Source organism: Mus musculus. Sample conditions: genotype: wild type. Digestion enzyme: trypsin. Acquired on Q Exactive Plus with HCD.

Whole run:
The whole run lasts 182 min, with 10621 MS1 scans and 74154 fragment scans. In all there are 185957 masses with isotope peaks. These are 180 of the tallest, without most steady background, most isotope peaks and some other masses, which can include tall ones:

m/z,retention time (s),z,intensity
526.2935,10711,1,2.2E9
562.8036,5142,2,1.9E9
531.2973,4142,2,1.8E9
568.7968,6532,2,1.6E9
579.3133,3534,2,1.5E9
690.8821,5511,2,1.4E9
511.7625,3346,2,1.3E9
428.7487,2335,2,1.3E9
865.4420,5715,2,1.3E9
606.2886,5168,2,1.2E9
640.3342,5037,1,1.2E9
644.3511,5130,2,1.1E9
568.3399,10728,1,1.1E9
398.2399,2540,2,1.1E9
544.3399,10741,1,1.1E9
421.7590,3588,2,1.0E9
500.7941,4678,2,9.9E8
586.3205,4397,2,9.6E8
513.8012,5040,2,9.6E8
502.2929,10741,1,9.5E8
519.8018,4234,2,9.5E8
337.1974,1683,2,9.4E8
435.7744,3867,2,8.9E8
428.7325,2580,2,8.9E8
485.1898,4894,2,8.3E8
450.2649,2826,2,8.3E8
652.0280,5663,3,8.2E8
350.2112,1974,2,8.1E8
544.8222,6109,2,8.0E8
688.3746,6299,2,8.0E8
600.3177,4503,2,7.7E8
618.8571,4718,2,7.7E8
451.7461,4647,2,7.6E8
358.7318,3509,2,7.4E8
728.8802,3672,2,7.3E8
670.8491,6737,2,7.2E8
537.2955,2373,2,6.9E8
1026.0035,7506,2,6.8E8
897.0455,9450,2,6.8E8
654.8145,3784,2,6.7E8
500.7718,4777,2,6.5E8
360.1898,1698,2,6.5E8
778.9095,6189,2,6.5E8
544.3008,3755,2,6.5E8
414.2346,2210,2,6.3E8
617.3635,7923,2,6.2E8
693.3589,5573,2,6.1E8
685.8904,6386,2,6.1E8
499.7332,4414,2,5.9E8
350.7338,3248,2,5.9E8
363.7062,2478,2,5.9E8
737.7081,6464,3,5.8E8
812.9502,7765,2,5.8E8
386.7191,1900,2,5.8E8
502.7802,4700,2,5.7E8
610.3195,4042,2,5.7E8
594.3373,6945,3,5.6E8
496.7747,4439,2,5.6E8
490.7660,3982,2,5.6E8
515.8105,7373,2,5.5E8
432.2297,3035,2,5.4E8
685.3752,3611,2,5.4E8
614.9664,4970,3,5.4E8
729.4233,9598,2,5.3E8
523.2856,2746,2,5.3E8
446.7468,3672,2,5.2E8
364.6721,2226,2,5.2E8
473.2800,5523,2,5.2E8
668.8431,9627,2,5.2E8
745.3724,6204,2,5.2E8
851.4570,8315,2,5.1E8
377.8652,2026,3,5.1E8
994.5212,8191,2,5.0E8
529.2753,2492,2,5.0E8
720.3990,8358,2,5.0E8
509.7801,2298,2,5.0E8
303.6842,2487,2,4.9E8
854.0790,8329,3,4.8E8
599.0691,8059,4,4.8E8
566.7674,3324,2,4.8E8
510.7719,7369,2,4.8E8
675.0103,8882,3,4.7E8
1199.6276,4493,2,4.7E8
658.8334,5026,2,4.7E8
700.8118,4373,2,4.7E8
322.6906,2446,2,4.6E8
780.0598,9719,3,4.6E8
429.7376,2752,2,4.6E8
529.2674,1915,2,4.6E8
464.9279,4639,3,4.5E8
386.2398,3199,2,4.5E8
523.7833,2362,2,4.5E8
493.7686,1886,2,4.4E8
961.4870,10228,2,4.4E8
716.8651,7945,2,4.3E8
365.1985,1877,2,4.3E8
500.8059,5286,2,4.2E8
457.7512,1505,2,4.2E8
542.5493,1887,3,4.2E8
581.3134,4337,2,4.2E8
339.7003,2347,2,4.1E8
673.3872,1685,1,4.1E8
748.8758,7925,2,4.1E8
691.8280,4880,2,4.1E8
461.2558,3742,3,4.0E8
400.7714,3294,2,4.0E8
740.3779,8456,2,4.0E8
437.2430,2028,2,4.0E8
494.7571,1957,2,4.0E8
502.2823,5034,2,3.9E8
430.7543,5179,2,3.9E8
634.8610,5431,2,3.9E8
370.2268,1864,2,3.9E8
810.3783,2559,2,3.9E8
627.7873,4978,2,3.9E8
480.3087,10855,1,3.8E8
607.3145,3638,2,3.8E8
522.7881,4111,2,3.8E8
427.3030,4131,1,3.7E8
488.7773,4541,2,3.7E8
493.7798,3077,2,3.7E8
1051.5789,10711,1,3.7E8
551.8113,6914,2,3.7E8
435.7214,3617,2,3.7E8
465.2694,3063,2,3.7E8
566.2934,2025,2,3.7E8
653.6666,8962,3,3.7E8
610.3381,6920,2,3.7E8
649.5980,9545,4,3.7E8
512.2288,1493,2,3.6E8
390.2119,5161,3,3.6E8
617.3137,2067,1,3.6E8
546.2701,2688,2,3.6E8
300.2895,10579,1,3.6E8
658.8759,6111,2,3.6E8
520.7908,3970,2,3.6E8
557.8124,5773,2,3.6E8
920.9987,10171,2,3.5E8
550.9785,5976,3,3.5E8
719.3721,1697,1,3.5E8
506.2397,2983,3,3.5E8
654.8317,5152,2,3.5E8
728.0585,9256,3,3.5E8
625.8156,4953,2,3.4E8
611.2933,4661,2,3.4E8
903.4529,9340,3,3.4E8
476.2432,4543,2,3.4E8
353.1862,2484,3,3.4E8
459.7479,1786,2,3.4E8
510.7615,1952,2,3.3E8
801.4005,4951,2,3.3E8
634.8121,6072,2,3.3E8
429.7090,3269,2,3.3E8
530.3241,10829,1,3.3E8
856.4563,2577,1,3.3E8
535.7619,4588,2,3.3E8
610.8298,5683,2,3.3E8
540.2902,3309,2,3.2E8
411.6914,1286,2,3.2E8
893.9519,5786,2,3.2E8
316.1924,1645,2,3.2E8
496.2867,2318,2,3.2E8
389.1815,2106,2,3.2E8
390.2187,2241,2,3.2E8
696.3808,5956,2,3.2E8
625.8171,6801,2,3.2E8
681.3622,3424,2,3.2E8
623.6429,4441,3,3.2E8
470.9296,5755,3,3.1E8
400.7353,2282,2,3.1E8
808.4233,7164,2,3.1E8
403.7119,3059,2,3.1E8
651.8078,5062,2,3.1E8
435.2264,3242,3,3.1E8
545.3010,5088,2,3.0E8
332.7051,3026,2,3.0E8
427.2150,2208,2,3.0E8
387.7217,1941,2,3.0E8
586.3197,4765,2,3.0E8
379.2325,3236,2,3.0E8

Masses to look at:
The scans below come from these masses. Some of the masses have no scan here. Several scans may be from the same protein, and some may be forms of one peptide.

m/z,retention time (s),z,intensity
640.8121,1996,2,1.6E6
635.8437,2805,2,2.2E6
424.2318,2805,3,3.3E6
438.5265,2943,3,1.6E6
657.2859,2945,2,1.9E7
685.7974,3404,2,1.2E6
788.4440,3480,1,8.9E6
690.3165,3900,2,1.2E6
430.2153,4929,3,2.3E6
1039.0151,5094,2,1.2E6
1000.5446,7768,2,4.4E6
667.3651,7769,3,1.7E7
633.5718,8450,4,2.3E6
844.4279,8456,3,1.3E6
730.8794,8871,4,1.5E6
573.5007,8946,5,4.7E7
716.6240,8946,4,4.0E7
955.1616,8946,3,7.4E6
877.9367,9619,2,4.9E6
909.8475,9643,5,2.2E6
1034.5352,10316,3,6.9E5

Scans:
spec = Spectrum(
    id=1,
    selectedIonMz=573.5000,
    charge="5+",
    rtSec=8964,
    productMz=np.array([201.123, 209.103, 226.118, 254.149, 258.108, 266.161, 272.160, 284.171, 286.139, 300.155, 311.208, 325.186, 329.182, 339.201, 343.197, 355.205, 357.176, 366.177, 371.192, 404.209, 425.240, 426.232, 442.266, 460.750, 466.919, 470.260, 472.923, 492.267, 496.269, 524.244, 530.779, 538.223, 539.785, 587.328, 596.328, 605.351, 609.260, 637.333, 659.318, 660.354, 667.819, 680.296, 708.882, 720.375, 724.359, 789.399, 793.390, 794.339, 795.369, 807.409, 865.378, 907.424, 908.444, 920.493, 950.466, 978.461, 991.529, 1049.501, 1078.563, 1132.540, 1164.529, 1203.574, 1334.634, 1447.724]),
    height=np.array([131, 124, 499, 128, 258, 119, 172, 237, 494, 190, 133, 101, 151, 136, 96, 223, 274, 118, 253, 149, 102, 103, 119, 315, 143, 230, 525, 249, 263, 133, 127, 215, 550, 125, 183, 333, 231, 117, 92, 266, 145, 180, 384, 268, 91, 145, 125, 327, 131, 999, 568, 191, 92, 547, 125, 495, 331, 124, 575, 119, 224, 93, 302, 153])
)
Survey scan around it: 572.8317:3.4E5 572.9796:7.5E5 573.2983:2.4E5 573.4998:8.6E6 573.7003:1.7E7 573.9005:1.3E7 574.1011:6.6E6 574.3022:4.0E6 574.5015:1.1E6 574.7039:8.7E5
Likeliest peptide: VADALANAAGHLDDLPGALSALSDLHAHK, 0.99
Ion assignments: y7 807.409, y10 1078.563, y10(2+) 539.785, y8 920.493, y14(3+) 472.923, int. PGA 226.118, b3 286.139, y14(2+) 708.882, y5 605.351, y9 991.529, y8(2+) 460.750, b14 1334.634, b4 357.176, y6 720.375, y13(2+) 660.354, y9(2+) 496.269, int. ADA 258.108, int. ADAL 371.192, y4 492.267, y2 284.171, b5 470.260, y3 355.205, int. DAL 300.155, y11(2+) 596.328, int. ALS 272.160, b15 1447.724, a4 329.182, y7(2+) 404.209, b14(2+) 667.819, y7-H2O 789.399, int. LPGA 339.201, int. LS 201.123, int. ALS-H2O 254.149, y10-H2O(2+) 530.779, int. HA 209.103, a5 442.266, y2-H2O 266.161, int. HLD 366.177, b7-H2O 637.333, int. PGALS 426.232, int. ALSA 343.197, b15(2+) 724.359

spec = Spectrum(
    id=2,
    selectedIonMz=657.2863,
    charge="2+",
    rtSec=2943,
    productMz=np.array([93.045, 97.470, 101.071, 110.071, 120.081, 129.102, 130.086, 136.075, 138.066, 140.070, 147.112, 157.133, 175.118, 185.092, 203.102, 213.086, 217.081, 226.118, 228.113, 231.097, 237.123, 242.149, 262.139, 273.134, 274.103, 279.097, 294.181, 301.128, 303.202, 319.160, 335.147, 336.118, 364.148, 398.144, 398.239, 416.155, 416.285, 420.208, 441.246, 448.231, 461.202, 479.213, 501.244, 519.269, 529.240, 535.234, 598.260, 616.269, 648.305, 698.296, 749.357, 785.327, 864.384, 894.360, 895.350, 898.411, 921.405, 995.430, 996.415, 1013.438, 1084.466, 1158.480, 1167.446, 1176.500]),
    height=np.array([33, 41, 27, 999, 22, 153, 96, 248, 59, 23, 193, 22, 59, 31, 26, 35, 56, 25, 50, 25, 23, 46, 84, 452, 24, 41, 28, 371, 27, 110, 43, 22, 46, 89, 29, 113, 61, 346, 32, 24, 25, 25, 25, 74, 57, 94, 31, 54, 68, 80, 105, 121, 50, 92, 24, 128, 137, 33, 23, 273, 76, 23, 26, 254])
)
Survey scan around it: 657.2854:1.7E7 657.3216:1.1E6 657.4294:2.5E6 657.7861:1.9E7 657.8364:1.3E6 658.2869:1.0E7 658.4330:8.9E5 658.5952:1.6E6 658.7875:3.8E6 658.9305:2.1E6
Likeliest peptide: HYDLSYDTGDK, 0.99
Ion assignments: immonium H 110.071, a2 273.134, b2 301.128, y4 420.208, y9 1013.438, y10 1176.500, immonium Y 136.075, y1 147.112, y1-H2O 129.102, y8 898.411, y7 785.327, b3 416.155, y3 319.160, y1-NH3 130.086, y5 535.234, b7 894.360, b3-H2O 398.144, y2 262.139, y6 698.296, b4 529.240, int. DT 217.081, b5 616.269, int. YD 279.097, b5-H2O 598.260, b10 1167.446, a4 501.244, int. YDLS 479.213, int. DTG 274.103, y9-NH3 996.415, y10-H2O 1158.480
Likely co-fragmented peptide: ETYGDTEAIC(+57.02)R, charge 2, m/z 657.79; its peaks: y1 175.118, b2 231.097, y2 335.147, y3 448.231, y4 519.269, y6 749.357, y7 864.384, y8 921.405, y9 1084.466

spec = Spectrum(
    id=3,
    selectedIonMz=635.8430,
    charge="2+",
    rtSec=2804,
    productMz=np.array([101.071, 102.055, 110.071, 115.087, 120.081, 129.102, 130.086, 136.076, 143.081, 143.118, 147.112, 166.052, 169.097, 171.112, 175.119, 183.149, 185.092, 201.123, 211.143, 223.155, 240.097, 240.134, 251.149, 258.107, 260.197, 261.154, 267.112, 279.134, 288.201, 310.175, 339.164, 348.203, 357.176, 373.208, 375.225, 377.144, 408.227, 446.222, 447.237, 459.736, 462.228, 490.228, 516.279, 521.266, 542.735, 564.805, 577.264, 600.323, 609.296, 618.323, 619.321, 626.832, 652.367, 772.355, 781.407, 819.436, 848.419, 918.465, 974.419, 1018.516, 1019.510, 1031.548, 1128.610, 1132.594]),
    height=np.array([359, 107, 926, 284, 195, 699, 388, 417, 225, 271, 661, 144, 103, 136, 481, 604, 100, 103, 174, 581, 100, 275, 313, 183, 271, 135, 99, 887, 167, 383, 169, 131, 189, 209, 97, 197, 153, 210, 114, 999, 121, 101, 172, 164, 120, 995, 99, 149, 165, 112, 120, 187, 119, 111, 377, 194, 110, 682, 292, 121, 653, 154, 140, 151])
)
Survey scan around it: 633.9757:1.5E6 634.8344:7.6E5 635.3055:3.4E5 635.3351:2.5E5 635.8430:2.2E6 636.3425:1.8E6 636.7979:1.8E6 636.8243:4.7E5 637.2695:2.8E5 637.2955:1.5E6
Likeliest peptide: AAPIHEQTLYK, 0.99
Ion assignments: y7(2+) 459.736, y9(2+) 564.805, immonium H 110.071, y1-H2O 129.102, y7 918.465, y1 147.112, int. PI-CO 183.149, int. IH-CO 223.155, immonium Y 136.076, y1-NH3 130.086, y2 310.175, y6 781.407, immonium Q 101.071, int. IH 251.149, a2 115.087, b3 240.134, b2 143.081, prec-H2O(2+) 626.832, int. EQ 258.107, int. PI 211.143, y8(2+) 516.279, y8 1031.548, y10(2+) 600.323, y9 1128.610, int. PIH 348.203, b6 619.321, y5 652.367, b8 848.419, immonium E 102.055, int. AP 169.097, int. EQ-H2O 240.097

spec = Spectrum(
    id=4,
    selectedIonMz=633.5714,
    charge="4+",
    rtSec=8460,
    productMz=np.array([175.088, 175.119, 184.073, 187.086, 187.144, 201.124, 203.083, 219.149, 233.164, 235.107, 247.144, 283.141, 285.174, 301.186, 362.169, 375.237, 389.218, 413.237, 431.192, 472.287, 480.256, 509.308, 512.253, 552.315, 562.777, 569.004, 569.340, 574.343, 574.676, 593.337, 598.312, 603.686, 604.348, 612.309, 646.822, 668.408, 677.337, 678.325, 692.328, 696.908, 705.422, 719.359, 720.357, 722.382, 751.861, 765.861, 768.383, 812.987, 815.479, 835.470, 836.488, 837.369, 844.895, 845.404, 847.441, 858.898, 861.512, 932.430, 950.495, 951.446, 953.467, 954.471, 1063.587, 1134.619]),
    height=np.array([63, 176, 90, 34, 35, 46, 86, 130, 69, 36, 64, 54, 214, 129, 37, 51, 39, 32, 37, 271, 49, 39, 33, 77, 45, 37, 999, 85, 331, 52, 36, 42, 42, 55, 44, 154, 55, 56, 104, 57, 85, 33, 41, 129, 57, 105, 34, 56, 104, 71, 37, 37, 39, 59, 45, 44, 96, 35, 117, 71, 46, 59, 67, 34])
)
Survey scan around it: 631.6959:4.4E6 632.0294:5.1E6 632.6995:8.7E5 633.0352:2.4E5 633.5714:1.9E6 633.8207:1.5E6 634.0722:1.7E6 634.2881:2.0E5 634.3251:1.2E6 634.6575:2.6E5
Likeliest peptide: VFDGKPQHTNVC(+57.02)FWFVPPSLR, 0.99
Ion assignments: y5 569.340, y4 472.287, y5(2+) 285.174, y1 175.119, y6 668.408, a2 219.149, b13(2+) 765.861, y7 815.479, b12(2+) 692.328, y5-NH3 552.315, b2 247.144, int. PQHTNV 677.337, b11(2+) 612.309, y3 375.237, int. SL 201.124, b10(2+) 562.777, b14(2+) 858.898, b3 362.169, b15(2+) 932.430

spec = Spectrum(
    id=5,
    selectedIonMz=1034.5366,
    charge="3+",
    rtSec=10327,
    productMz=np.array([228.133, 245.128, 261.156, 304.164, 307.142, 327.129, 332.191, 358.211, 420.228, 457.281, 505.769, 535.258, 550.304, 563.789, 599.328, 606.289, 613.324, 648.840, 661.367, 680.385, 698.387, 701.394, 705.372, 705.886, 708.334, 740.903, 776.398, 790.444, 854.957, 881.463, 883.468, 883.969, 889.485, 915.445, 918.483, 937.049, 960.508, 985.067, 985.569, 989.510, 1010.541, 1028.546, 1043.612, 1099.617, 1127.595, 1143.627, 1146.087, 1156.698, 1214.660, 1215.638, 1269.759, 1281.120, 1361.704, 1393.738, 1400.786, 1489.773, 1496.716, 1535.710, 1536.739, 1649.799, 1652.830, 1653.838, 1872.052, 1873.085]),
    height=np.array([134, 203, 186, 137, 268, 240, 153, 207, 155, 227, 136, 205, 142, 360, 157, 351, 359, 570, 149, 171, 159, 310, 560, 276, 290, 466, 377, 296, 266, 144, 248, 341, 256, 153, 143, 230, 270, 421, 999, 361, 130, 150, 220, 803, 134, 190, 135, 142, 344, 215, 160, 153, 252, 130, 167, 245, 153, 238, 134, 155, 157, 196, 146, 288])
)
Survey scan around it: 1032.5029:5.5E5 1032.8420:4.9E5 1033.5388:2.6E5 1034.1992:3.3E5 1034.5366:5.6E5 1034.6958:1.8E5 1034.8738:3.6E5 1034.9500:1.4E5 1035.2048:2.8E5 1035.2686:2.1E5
Likeliest peptide: GFVPFLVSATAGTTVYGAFDPLLAVADIC(+57.02)K isolated at M+1, 0.99
Ion assignments: y10 1099.617, y6 705.372, y7 776.398, y5 606.289, y11 1214.660, y2 307.142, y8 889.485, y12 1361.704, y14 1489.773, int. VPFL 457.281, int. PFL 358.211, y4 535.258, y15 M+1 1653.838, y15 1652.830, y3 420.228, prec-NH3(3+) 1028.546, b6 661.367, y17-NH3(2+) 918.483, y10(2+) 550.304, b3 304.164, y22(2+) 1127.595

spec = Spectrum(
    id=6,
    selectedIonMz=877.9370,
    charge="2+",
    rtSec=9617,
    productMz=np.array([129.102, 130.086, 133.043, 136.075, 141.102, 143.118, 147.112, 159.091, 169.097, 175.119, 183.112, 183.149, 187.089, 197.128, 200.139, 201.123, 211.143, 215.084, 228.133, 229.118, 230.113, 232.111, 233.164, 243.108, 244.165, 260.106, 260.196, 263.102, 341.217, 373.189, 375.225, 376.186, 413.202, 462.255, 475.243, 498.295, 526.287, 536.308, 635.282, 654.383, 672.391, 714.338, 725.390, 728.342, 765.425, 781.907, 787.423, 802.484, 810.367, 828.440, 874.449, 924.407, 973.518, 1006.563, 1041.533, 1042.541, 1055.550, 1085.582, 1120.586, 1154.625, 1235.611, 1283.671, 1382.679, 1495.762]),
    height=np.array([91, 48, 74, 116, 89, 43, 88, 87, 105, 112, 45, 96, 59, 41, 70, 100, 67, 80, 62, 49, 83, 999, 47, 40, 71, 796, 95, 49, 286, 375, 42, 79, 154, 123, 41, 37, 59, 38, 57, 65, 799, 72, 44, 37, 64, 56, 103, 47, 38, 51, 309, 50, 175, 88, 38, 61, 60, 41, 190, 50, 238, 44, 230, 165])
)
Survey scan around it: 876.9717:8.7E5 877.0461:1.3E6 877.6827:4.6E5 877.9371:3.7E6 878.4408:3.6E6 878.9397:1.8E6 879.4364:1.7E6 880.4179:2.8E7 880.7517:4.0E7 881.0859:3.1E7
Likeliest peptide: C(+57.02)VLFDFVSDPLSDLK, 0.99
Ion assignments: a2 232.111, y6 672.391, b2 260.106, b3 373.189, y8 874.449, y11 1235.611, y12 1382.679, y10 1120.586, y9 973.518, y13 1495.762, int. SDPL 413.202, y4 462.255, y7 787.423, int. LS 201.123, int. PL-CO 183.149, y2 260.196, y1-H2O 129.102, y1 147.112, int. LFD 376.186, a1 133.043, int. PL 211.143, y6-H2O 654.383, int. PLSDL 526.287, b5 635.282, int. FD 263.102, int. DL 229.118, y1-NH3 130.086, int. LS-H2O 183.112, y3 375.225

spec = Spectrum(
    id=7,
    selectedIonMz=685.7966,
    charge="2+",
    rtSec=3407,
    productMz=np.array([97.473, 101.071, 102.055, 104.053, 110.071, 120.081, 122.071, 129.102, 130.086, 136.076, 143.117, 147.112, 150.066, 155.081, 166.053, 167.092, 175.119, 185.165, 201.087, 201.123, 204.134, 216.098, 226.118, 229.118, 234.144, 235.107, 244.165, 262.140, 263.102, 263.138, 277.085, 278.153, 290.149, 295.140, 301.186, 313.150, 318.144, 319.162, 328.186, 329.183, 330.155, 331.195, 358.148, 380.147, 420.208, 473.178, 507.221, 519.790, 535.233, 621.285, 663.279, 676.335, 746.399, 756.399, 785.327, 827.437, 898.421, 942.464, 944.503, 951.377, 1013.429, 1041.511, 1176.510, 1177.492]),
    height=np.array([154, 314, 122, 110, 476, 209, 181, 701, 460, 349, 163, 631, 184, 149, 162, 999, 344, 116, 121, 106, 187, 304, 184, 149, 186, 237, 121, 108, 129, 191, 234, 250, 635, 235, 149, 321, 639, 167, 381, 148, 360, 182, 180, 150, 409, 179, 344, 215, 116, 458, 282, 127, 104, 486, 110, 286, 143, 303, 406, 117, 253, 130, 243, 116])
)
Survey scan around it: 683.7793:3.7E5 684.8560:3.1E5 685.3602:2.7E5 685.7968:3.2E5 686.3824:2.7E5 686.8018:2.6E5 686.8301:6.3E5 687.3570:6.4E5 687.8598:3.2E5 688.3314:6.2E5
Against scan 2, the neutral mass is about 57.02 Da heavier. Recurring here: scan 2's y2, y3, y4, y5, y7, y8, y9 and y10. Shifted by that mass: scan 2's b2 to 358.148, b3 to 473.178, b7 to 951.377.
Likeliest peptide: (+57.02)-HYDLSYDTGDK, 0.60 or H(+57.02)YDLSYDTGDK, 0.30
These differ only in where the modification sits.
Ion assignments (best match): a1 167.092, y1-H2O 129.102, y1 147.112, immonium H 110.071, y1-NH3 130.086, y4 420.208, a2 330.155, immonium Y 136.076, y9(2+) 507.221, y9 1013.429, y10 1176.510, b2 358.148, b3 473.178, y3 319.162, int. YDT 380.147, y8 898.421, b7 951.377, y5 535.233, y7 785.327, y2 262.140

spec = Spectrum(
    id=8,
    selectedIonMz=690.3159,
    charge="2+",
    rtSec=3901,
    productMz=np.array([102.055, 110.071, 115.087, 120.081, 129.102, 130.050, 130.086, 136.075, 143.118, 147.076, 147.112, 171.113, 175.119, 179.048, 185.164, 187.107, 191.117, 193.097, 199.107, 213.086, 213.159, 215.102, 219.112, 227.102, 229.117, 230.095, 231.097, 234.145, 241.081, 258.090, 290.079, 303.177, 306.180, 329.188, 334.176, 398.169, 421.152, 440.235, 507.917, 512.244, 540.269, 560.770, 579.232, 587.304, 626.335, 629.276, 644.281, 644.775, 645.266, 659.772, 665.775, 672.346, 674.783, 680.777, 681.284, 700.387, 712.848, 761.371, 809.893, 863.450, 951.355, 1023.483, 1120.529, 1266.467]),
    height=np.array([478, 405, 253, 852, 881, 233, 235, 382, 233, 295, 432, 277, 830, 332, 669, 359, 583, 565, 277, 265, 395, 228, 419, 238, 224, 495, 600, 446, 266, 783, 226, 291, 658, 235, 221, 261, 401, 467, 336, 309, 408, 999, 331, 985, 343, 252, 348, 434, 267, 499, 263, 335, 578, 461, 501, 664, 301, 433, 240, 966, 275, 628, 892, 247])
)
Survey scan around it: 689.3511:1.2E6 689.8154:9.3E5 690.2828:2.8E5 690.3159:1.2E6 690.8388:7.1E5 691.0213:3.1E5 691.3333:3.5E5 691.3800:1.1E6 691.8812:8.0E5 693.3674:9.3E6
Likeliest peptide: EEPC(+57.02)YIFHQR isolated at M+1, 0.99
Ion assignments: y8(2+) 560.770, y4 587.304, y6 863.450, y8 1120.529, immonium F 120.081, y1 175.119, y5 700.387, y7 1023.483, a2 231.097, a1 102.055, y3 440.235, immonium H 110.071, int. PC(+57.02)Y 421.152, immonium Y 136.075, y7(2+) 512.244, y2 303.177, b2-H2O 241.081

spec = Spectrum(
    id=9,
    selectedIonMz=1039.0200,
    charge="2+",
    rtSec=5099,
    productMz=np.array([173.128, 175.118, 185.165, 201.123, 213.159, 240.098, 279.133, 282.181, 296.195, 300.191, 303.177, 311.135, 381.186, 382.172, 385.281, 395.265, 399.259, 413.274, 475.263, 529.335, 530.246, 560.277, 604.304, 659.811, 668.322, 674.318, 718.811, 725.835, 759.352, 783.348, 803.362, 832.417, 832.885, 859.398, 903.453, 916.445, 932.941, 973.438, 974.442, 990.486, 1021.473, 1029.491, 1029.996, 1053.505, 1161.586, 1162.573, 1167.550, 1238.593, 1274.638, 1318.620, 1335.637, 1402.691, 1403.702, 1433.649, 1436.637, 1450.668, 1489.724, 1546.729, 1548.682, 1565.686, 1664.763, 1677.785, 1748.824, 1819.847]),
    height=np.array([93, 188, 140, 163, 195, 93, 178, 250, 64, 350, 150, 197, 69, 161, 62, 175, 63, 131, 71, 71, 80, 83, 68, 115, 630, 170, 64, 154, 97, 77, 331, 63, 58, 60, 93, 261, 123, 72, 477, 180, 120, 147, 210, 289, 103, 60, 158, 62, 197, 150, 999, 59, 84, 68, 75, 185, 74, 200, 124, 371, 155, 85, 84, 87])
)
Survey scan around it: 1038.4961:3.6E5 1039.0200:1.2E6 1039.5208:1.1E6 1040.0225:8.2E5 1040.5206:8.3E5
Likeliest peptide: VLSLVDDPANHIENQEQR, 0.99
Ion assignments: y11 1335.637, y11(2+) 668.322, y13 1565.686, b3 300.191, y6 803.362, y8 1053.505, y7 916.445, b3-H2O 282.181, b2 213.159, y1 175.118, y12 1450.668, b4-H2O 395.265, y5 674.318, int. LS 201.123, y9 1167.550, y14 1664.763, y12(2+) 725.835, y2 303.177, y11-NH3 1318.620, a2 185.165, b4 413.274, y16(2+) 932.941, y11-NH3(2+) 659.811, b11 1161.586, int. LS-CO 173.128, b13 1403.702, y4 560.277, y13(2+) 783.348, y12-NH3 1433.649, a4 385.281, y10 1238.593, y14(2+) 832.885

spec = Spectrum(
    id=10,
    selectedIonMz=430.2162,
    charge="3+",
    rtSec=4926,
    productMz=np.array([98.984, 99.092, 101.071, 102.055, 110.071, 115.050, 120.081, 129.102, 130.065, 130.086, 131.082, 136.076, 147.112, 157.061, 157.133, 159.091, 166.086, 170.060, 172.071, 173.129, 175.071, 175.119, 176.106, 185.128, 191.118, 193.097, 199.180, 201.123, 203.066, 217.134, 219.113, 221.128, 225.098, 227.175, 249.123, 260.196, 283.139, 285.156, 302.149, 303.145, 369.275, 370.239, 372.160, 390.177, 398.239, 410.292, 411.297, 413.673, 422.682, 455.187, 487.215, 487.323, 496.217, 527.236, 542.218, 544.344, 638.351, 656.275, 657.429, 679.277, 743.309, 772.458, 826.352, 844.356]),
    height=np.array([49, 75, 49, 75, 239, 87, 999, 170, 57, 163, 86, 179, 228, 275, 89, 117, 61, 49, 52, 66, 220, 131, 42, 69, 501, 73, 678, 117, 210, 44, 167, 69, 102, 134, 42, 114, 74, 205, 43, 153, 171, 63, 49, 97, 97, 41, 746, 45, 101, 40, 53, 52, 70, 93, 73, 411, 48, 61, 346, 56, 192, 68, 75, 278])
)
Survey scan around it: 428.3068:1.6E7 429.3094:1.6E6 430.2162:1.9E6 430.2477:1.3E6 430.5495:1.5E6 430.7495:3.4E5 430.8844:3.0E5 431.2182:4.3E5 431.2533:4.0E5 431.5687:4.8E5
Likeliest peptide: LIAFTSEHSHF, 0.99
Ion assignments: immonium F 120.081, a2 199.180, y7 844.356, immonium H 110.071, y6 743.309, y2 303.145, b2 227.175, y7(2+) 422.682, y3 390.177, y4 527.236, y7-H2O 826.352, immonium E 102.055, y8(2+) 496.217, y5 656.275, y1 166.086, y8-H2O(2+) 487.215, y6(2+) 372.160, y7-H2O(2+) 413.673, int. TSEH 455.187

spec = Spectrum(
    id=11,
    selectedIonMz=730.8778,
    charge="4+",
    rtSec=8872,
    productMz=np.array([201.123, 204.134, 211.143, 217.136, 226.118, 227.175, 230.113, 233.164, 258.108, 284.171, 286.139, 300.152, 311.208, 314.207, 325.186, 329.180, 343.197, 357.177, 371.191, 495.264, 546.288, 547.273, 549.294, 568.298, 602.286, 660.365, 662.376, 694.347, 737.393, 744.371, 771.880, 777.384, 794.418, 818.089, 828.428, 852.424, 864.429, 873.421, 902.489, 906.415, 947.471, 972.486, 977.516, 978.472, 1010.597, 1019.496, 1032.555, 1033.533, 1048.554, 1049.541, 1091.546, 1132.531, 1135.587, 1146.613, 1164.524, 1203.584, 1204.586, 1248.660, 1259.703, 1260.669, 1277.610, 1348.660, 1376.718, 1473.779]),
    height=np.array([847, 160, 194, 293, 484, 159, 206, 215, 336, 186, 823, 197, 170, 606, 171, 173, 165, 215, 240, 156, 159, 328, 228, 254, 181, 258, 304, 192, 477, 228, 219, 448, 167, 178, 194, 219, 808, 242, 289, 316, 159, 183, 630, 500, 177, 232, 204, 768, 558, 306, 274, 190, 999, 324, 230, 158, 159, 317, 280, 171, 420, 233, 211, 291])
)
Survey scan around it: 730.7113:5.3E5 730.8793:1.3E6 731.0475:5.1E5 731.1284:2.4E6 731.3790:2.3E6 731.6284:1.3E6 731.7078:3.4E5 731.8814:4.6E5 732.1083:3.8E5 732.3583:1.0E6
Likeliest peptide: VADALANAAGHLDDLPGALSALSDLH(+57.02)AHK, 0.35 or VADALANAAGHLDDLPGALSALSDLHAH(+57.02)K, 0.05 or other, 0.60
These differ only in where the modification sits.
Ion assignments (best match): y10 1135.587, b3 286.139, y7 864.429, y8 977.516, y9 1048.554, int. PGA 226.118, y14(2+) 737.393, int. ADA 258.108, y11 1248.660, y5 662.376, y14 1473.779, y12(2+) 660.365, y10(2+) 568.298, int. ADAL 371.191, y4 549.294, b4 357.177, y13 1376.718, int. DAL 300.152, y2 284.171, b21(2+) 972.486, a4 329.180, int. ALSA 343.197

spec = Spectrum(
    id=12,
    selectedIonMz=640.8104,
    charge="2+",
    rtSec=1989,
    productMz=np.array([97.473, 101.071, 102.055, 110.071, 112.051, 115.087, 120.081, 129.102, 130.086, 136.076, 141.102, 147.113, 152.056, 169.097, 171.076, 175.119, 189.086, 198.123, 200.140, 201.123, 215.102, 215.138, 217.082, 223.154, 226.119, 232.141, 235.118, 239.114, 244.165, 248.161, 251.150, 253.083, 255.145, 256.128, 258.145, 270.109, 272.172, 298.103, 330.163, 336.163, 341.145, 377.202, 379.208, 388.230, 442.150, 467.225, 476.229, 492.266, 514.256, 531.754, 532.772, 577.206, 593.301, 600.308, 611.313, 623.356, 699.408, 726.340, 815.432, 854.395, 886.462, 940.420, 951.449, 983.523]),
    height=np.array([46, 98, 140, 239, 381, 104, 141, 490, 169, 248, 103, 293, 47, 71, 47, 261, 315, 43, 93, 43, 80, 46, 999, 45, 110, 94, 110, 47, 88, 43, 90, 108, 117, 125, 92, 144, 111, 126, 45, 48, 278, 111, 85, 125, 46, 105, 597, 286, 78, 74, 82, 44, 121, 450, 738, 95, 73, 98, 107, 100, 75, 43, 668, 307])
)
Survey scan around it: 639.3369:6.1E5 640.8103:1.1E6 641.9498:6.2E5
Likeliest peptide: SELPQDPHTEK, 0.99
Ion assignments: b2 217.082, y5 611.313, y8 951.449, y8(2+) 476.229, y1-H2O 129.102, a2 189.086, y1 147.113, int. PQD 341.145, immonium H 110.071, y1-NH3 130.086, immonium E 102.055, y5-H2O 593.301, y3 377.202, int. PH 235.118, int. PQ 226.119, y8-H2O(2+) 467.225, y7 854.395, y6 726.340, immonium Q 101.071, y2-H2O 258.145, y9(2+) 532.772, y4 514.256, int. HT 239.114, b3 330.163, int. PQ-CO 198.123

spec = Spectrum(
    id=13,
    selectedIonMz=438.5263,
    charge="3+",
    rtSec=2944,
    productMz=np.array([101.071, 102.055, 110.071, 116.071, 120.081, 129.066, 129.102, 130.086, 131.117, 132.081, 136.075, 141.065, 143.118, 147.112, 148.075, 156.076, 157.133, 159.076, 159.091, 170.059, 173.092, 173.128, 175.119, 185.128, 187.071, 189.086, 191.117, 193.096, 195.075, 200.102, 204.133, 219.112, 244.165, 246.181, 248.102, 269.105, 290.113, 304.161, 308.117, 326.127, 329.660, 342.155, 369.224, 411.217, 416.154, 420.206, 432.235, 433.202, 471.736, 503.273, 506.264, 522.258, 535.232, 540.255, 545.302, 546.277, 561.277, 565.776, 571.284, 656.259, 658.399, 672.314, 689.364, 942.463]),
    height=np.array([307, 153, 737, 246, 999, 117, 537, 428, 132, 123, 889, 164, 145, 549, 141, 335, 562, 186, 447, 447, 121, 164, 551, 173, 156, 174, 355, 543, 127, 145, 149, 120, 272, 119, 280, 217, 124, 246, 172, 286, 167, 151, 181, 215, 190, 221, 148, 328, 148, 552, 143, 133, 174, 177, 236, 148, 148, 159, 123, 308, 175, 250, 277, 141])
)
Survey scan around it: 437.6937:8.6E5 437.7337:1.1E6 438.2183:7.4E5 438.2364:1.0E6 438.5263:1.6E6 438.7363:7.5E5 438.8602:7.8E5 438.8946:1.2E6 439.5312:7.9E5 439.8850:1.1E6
Same neutral mass as scan 2, in a different charge state and at about the same time. The peaks in common include that scan's b3, y1, y4 and y5.
Likeliest peptide: HYDLSYDTGDK, 0.90
Ion assignments: immonium Y 136.075, immonium H 110.071, y1 147.112, y1-H2O 129.102, y1-NH3 130.086, y4 420.206, b3 416.154, y5 535.232

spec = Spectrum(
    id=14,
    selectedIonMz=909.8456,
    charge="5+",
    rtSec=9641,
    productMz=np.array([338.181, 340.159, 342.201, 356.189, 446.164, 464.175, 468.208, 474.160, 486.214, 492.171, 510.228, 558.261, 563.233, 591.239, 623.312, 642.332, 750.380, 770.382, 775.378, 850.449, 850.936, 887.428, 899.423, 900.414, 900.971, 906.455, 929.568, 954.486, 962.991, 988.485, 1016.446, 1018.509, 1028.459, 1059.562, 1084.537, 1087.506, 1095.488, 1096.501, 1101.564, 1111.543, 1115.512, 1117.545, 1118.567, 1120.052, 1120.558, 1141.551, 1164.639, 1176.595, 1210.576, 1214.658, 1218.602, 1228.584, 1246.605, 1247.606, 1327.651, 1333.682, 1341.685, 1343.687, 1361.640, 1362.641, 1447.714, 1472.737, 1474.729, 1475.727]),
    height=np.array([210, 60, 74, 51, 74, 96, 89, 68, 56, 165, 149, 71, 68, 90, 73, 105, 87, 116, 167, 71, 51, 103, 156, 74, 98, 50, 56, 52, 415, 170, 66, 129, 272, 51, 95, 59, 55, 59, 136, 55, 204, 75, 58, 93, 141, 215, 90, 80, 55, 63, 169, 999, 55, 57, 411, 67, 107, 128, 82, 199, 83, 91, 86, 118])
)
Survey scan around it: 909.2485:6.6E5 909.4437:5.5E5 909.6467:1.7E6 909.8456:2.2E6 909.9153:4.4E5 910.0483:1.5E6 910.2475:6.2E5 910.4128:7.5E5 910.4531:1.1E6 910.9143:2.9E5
Likeliest peptide: VIDFHYPNELLQEYNWELADQPQNLEEILTHC(+57.02)QTTLK isolated at M+3, 0.45 or VIDFHYPNELLQEYN(+0.98)WELADQPQNLEEILTHC(+57.02)QTTLK isolated at M+2, 0.35 or VIDFHYPNELLQ(+0.98)EYNWELADQPQNLEEILTHC(+57.02)QTTLK isolated at M+2, 0.05
Deamidation and a 13C precursor both add about 1 Da.
Ion assignments (best match): b10 1228.584, y16(2+) 962.991, b9 1115.512, y8 988.485, b6 775.378, y19(2+) M+1 1120.558, y9 1101.564, y17-NH3(2+) 1018.509, y11 1343.687, b11 1341.685, y16(3+) 642.332, y7 887.428, y18(2+) 1084.537, y19(2+) 1120.052, y12 1472.737, y6 750.380, y20(2+) 1176.595, y14(2+) 850.449, b9(2+) 558.261, y10 1214.658, int. PQN 340.159, b17-NH3(2+) 1087.506, y19-NH3(2+) 1111.543, b10-H2O 1210.576, y16-NH3(2+) 954.486, int. QNL 356.189

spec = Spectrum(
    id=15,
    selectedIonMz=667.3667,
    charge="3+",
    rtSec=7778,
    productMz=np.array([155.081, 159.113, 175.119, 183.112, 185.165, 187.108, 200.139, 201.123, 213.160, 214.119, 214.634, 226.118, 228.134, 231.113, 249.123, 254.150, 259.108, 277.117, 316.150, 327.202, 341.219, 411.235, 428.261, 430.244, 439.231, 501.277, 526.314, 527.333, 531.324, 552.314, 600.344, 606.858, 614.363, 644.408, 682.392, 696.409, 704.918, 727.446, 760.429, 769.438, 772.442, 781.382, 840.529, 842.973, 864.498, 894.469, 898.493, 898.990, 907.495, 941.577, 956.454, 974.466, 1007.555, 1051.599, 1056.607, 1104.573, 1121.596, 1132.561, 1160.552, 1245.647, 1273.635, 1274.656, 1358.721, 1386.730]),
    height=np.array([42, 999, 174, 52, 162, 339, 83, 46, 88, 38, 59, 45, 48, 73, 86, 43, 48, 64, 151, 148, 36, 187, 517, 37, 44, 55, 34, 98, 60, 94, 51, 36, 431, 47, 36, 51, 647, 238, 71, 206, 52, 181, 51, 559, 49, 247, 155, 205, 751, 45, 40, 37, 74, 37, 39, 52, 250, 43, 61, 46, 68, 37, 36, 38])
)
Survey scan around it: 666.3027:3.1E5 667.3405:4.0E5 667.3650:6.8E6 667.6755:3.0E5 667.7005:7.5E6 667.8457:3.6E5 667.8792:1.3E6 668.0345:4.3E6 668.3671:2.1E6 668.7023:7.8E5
Likeliest peptide: SVEFEPVRDTLLSVPGVR, 0.99
Ion assignments: a2 159.113, y16(2+) 907.495, y13(2+) 704.918, y15(2+) 842.973, y4 428.261, y6 614.363, b2 187.108, y7 727.446, y14(2+) 769.438, y16-H2O(2+) M+1 898.990, y4-NH3 411.235, y1 175.119, y16-H2O(2+) 898.493, b3 316.150, y5 527.333, int. EF-CO 249.123, y14-H2O(2+) 760.429, b11 1273.635, int. EF 277.117, b10 1160.552, y4(2+) 214.634, int. LS-H2O 183.112, y8 840.529, y13-NH3(2+) 696.409, int. EF-H2O 259.108, int. LS 201.123, a11 1245.647, y9 941.577, int. VPG 254.150, a10 1132.561, int. PG 155.081, y10 1056.607, b12 1386.730, y11(2+) 606.858, int. PVRDTL 682.392

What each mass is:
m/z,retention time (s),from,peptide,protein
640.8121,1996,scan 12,SELPQDPHTEK,Ppp2r5c
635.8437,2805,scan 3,AAPIHEQTLYK,Mrpl37
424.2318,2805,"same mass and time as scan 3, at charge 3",AAPIHEQTLYK,Mrpl37
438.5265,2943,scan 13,HYDLSYDTGDK,Gad2
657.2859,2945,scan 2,HYDLSYDTGDK,Gad2
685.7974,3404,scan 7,(+57.02)-HYDLSYDTGDK (site uncertain),Gad2
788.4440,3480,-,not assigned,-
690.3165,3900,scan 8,EEPC(+57.02)YIFHQR isolated at M+1,Mrpl37
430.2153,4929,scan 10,LIAFTSEHSHF,Gad2
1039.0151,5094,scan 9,VLSLVDDPANHIENQEQR,Mrpl37
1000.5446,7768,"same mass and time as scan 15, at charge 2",SVEFEPVRDTLLSVPGVR,Slc30a3
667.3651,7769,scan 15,SVEFEPVRDTLLSVPGVR,Slc30a3
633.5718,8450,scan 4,VFDGKPQHTNVC(+57.02)FWFVPPSLR,Gad2
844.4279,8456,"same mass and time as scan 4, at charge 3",VFDGKPQHTNVC(+57.02)FWFVPPSLR,Gad2
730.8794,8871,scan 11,VADALANAAGHLDDLPGALSALSDLH(+57.02)AHK (only a guess),"a variant or close relative of Hba, if the peptide is right"
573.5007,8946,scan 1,VADALANAAGHLDDLPGALSALSDLHAHK,a variant or close relative of Hba
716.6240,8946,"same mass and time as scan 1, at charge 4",VADALANAAGHLDDLPGALSALSDLHAHK,a variant or close relative of Hba
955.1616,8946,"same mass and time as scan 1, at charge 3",VADALANAAGHLDDLPGALSALSDLHAHK,a variant or close relative of Hba
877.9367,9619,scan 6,C(+57.02)VLFDFVSDPLSDLK,Ppp2r5c
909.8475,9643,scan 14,VIDFHYPNELLQEYNWELADQPQNLEEILTHC(+57.02)QTTLK isolated at M+3 (uncertain),Gad2
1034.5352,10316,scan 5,GFVPFLVSATAGTTVYGAFDPLLAVADIC(+57.02)K isolated at M+1,Gad2

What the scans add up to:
- Scans 2, 4, 5, 7, 10, 13 and 14: 5 peptides of Glutamate decarboxylase 2 (Gad2, P48320). These scans cover residues 132-168, 273-283, 326-355, 432-442 and 494-514 of its 585 residues.
- Scans 3, 8 and 9: 3 peptides of Large ribosomal subunit protein mL37 (Mrpl37, Q921S7). These scans cover residues 90-110 and 136-153 of its 423 residues.
- Scans 6 and 12: 2 peptides of Serine/threonine-protein phosphatase 2A 56 kDa regulatory subunit gamma isoform (Ppp2r5c, Q60996). These scans cover residues 50-64 and 497-507 of its 524 residues.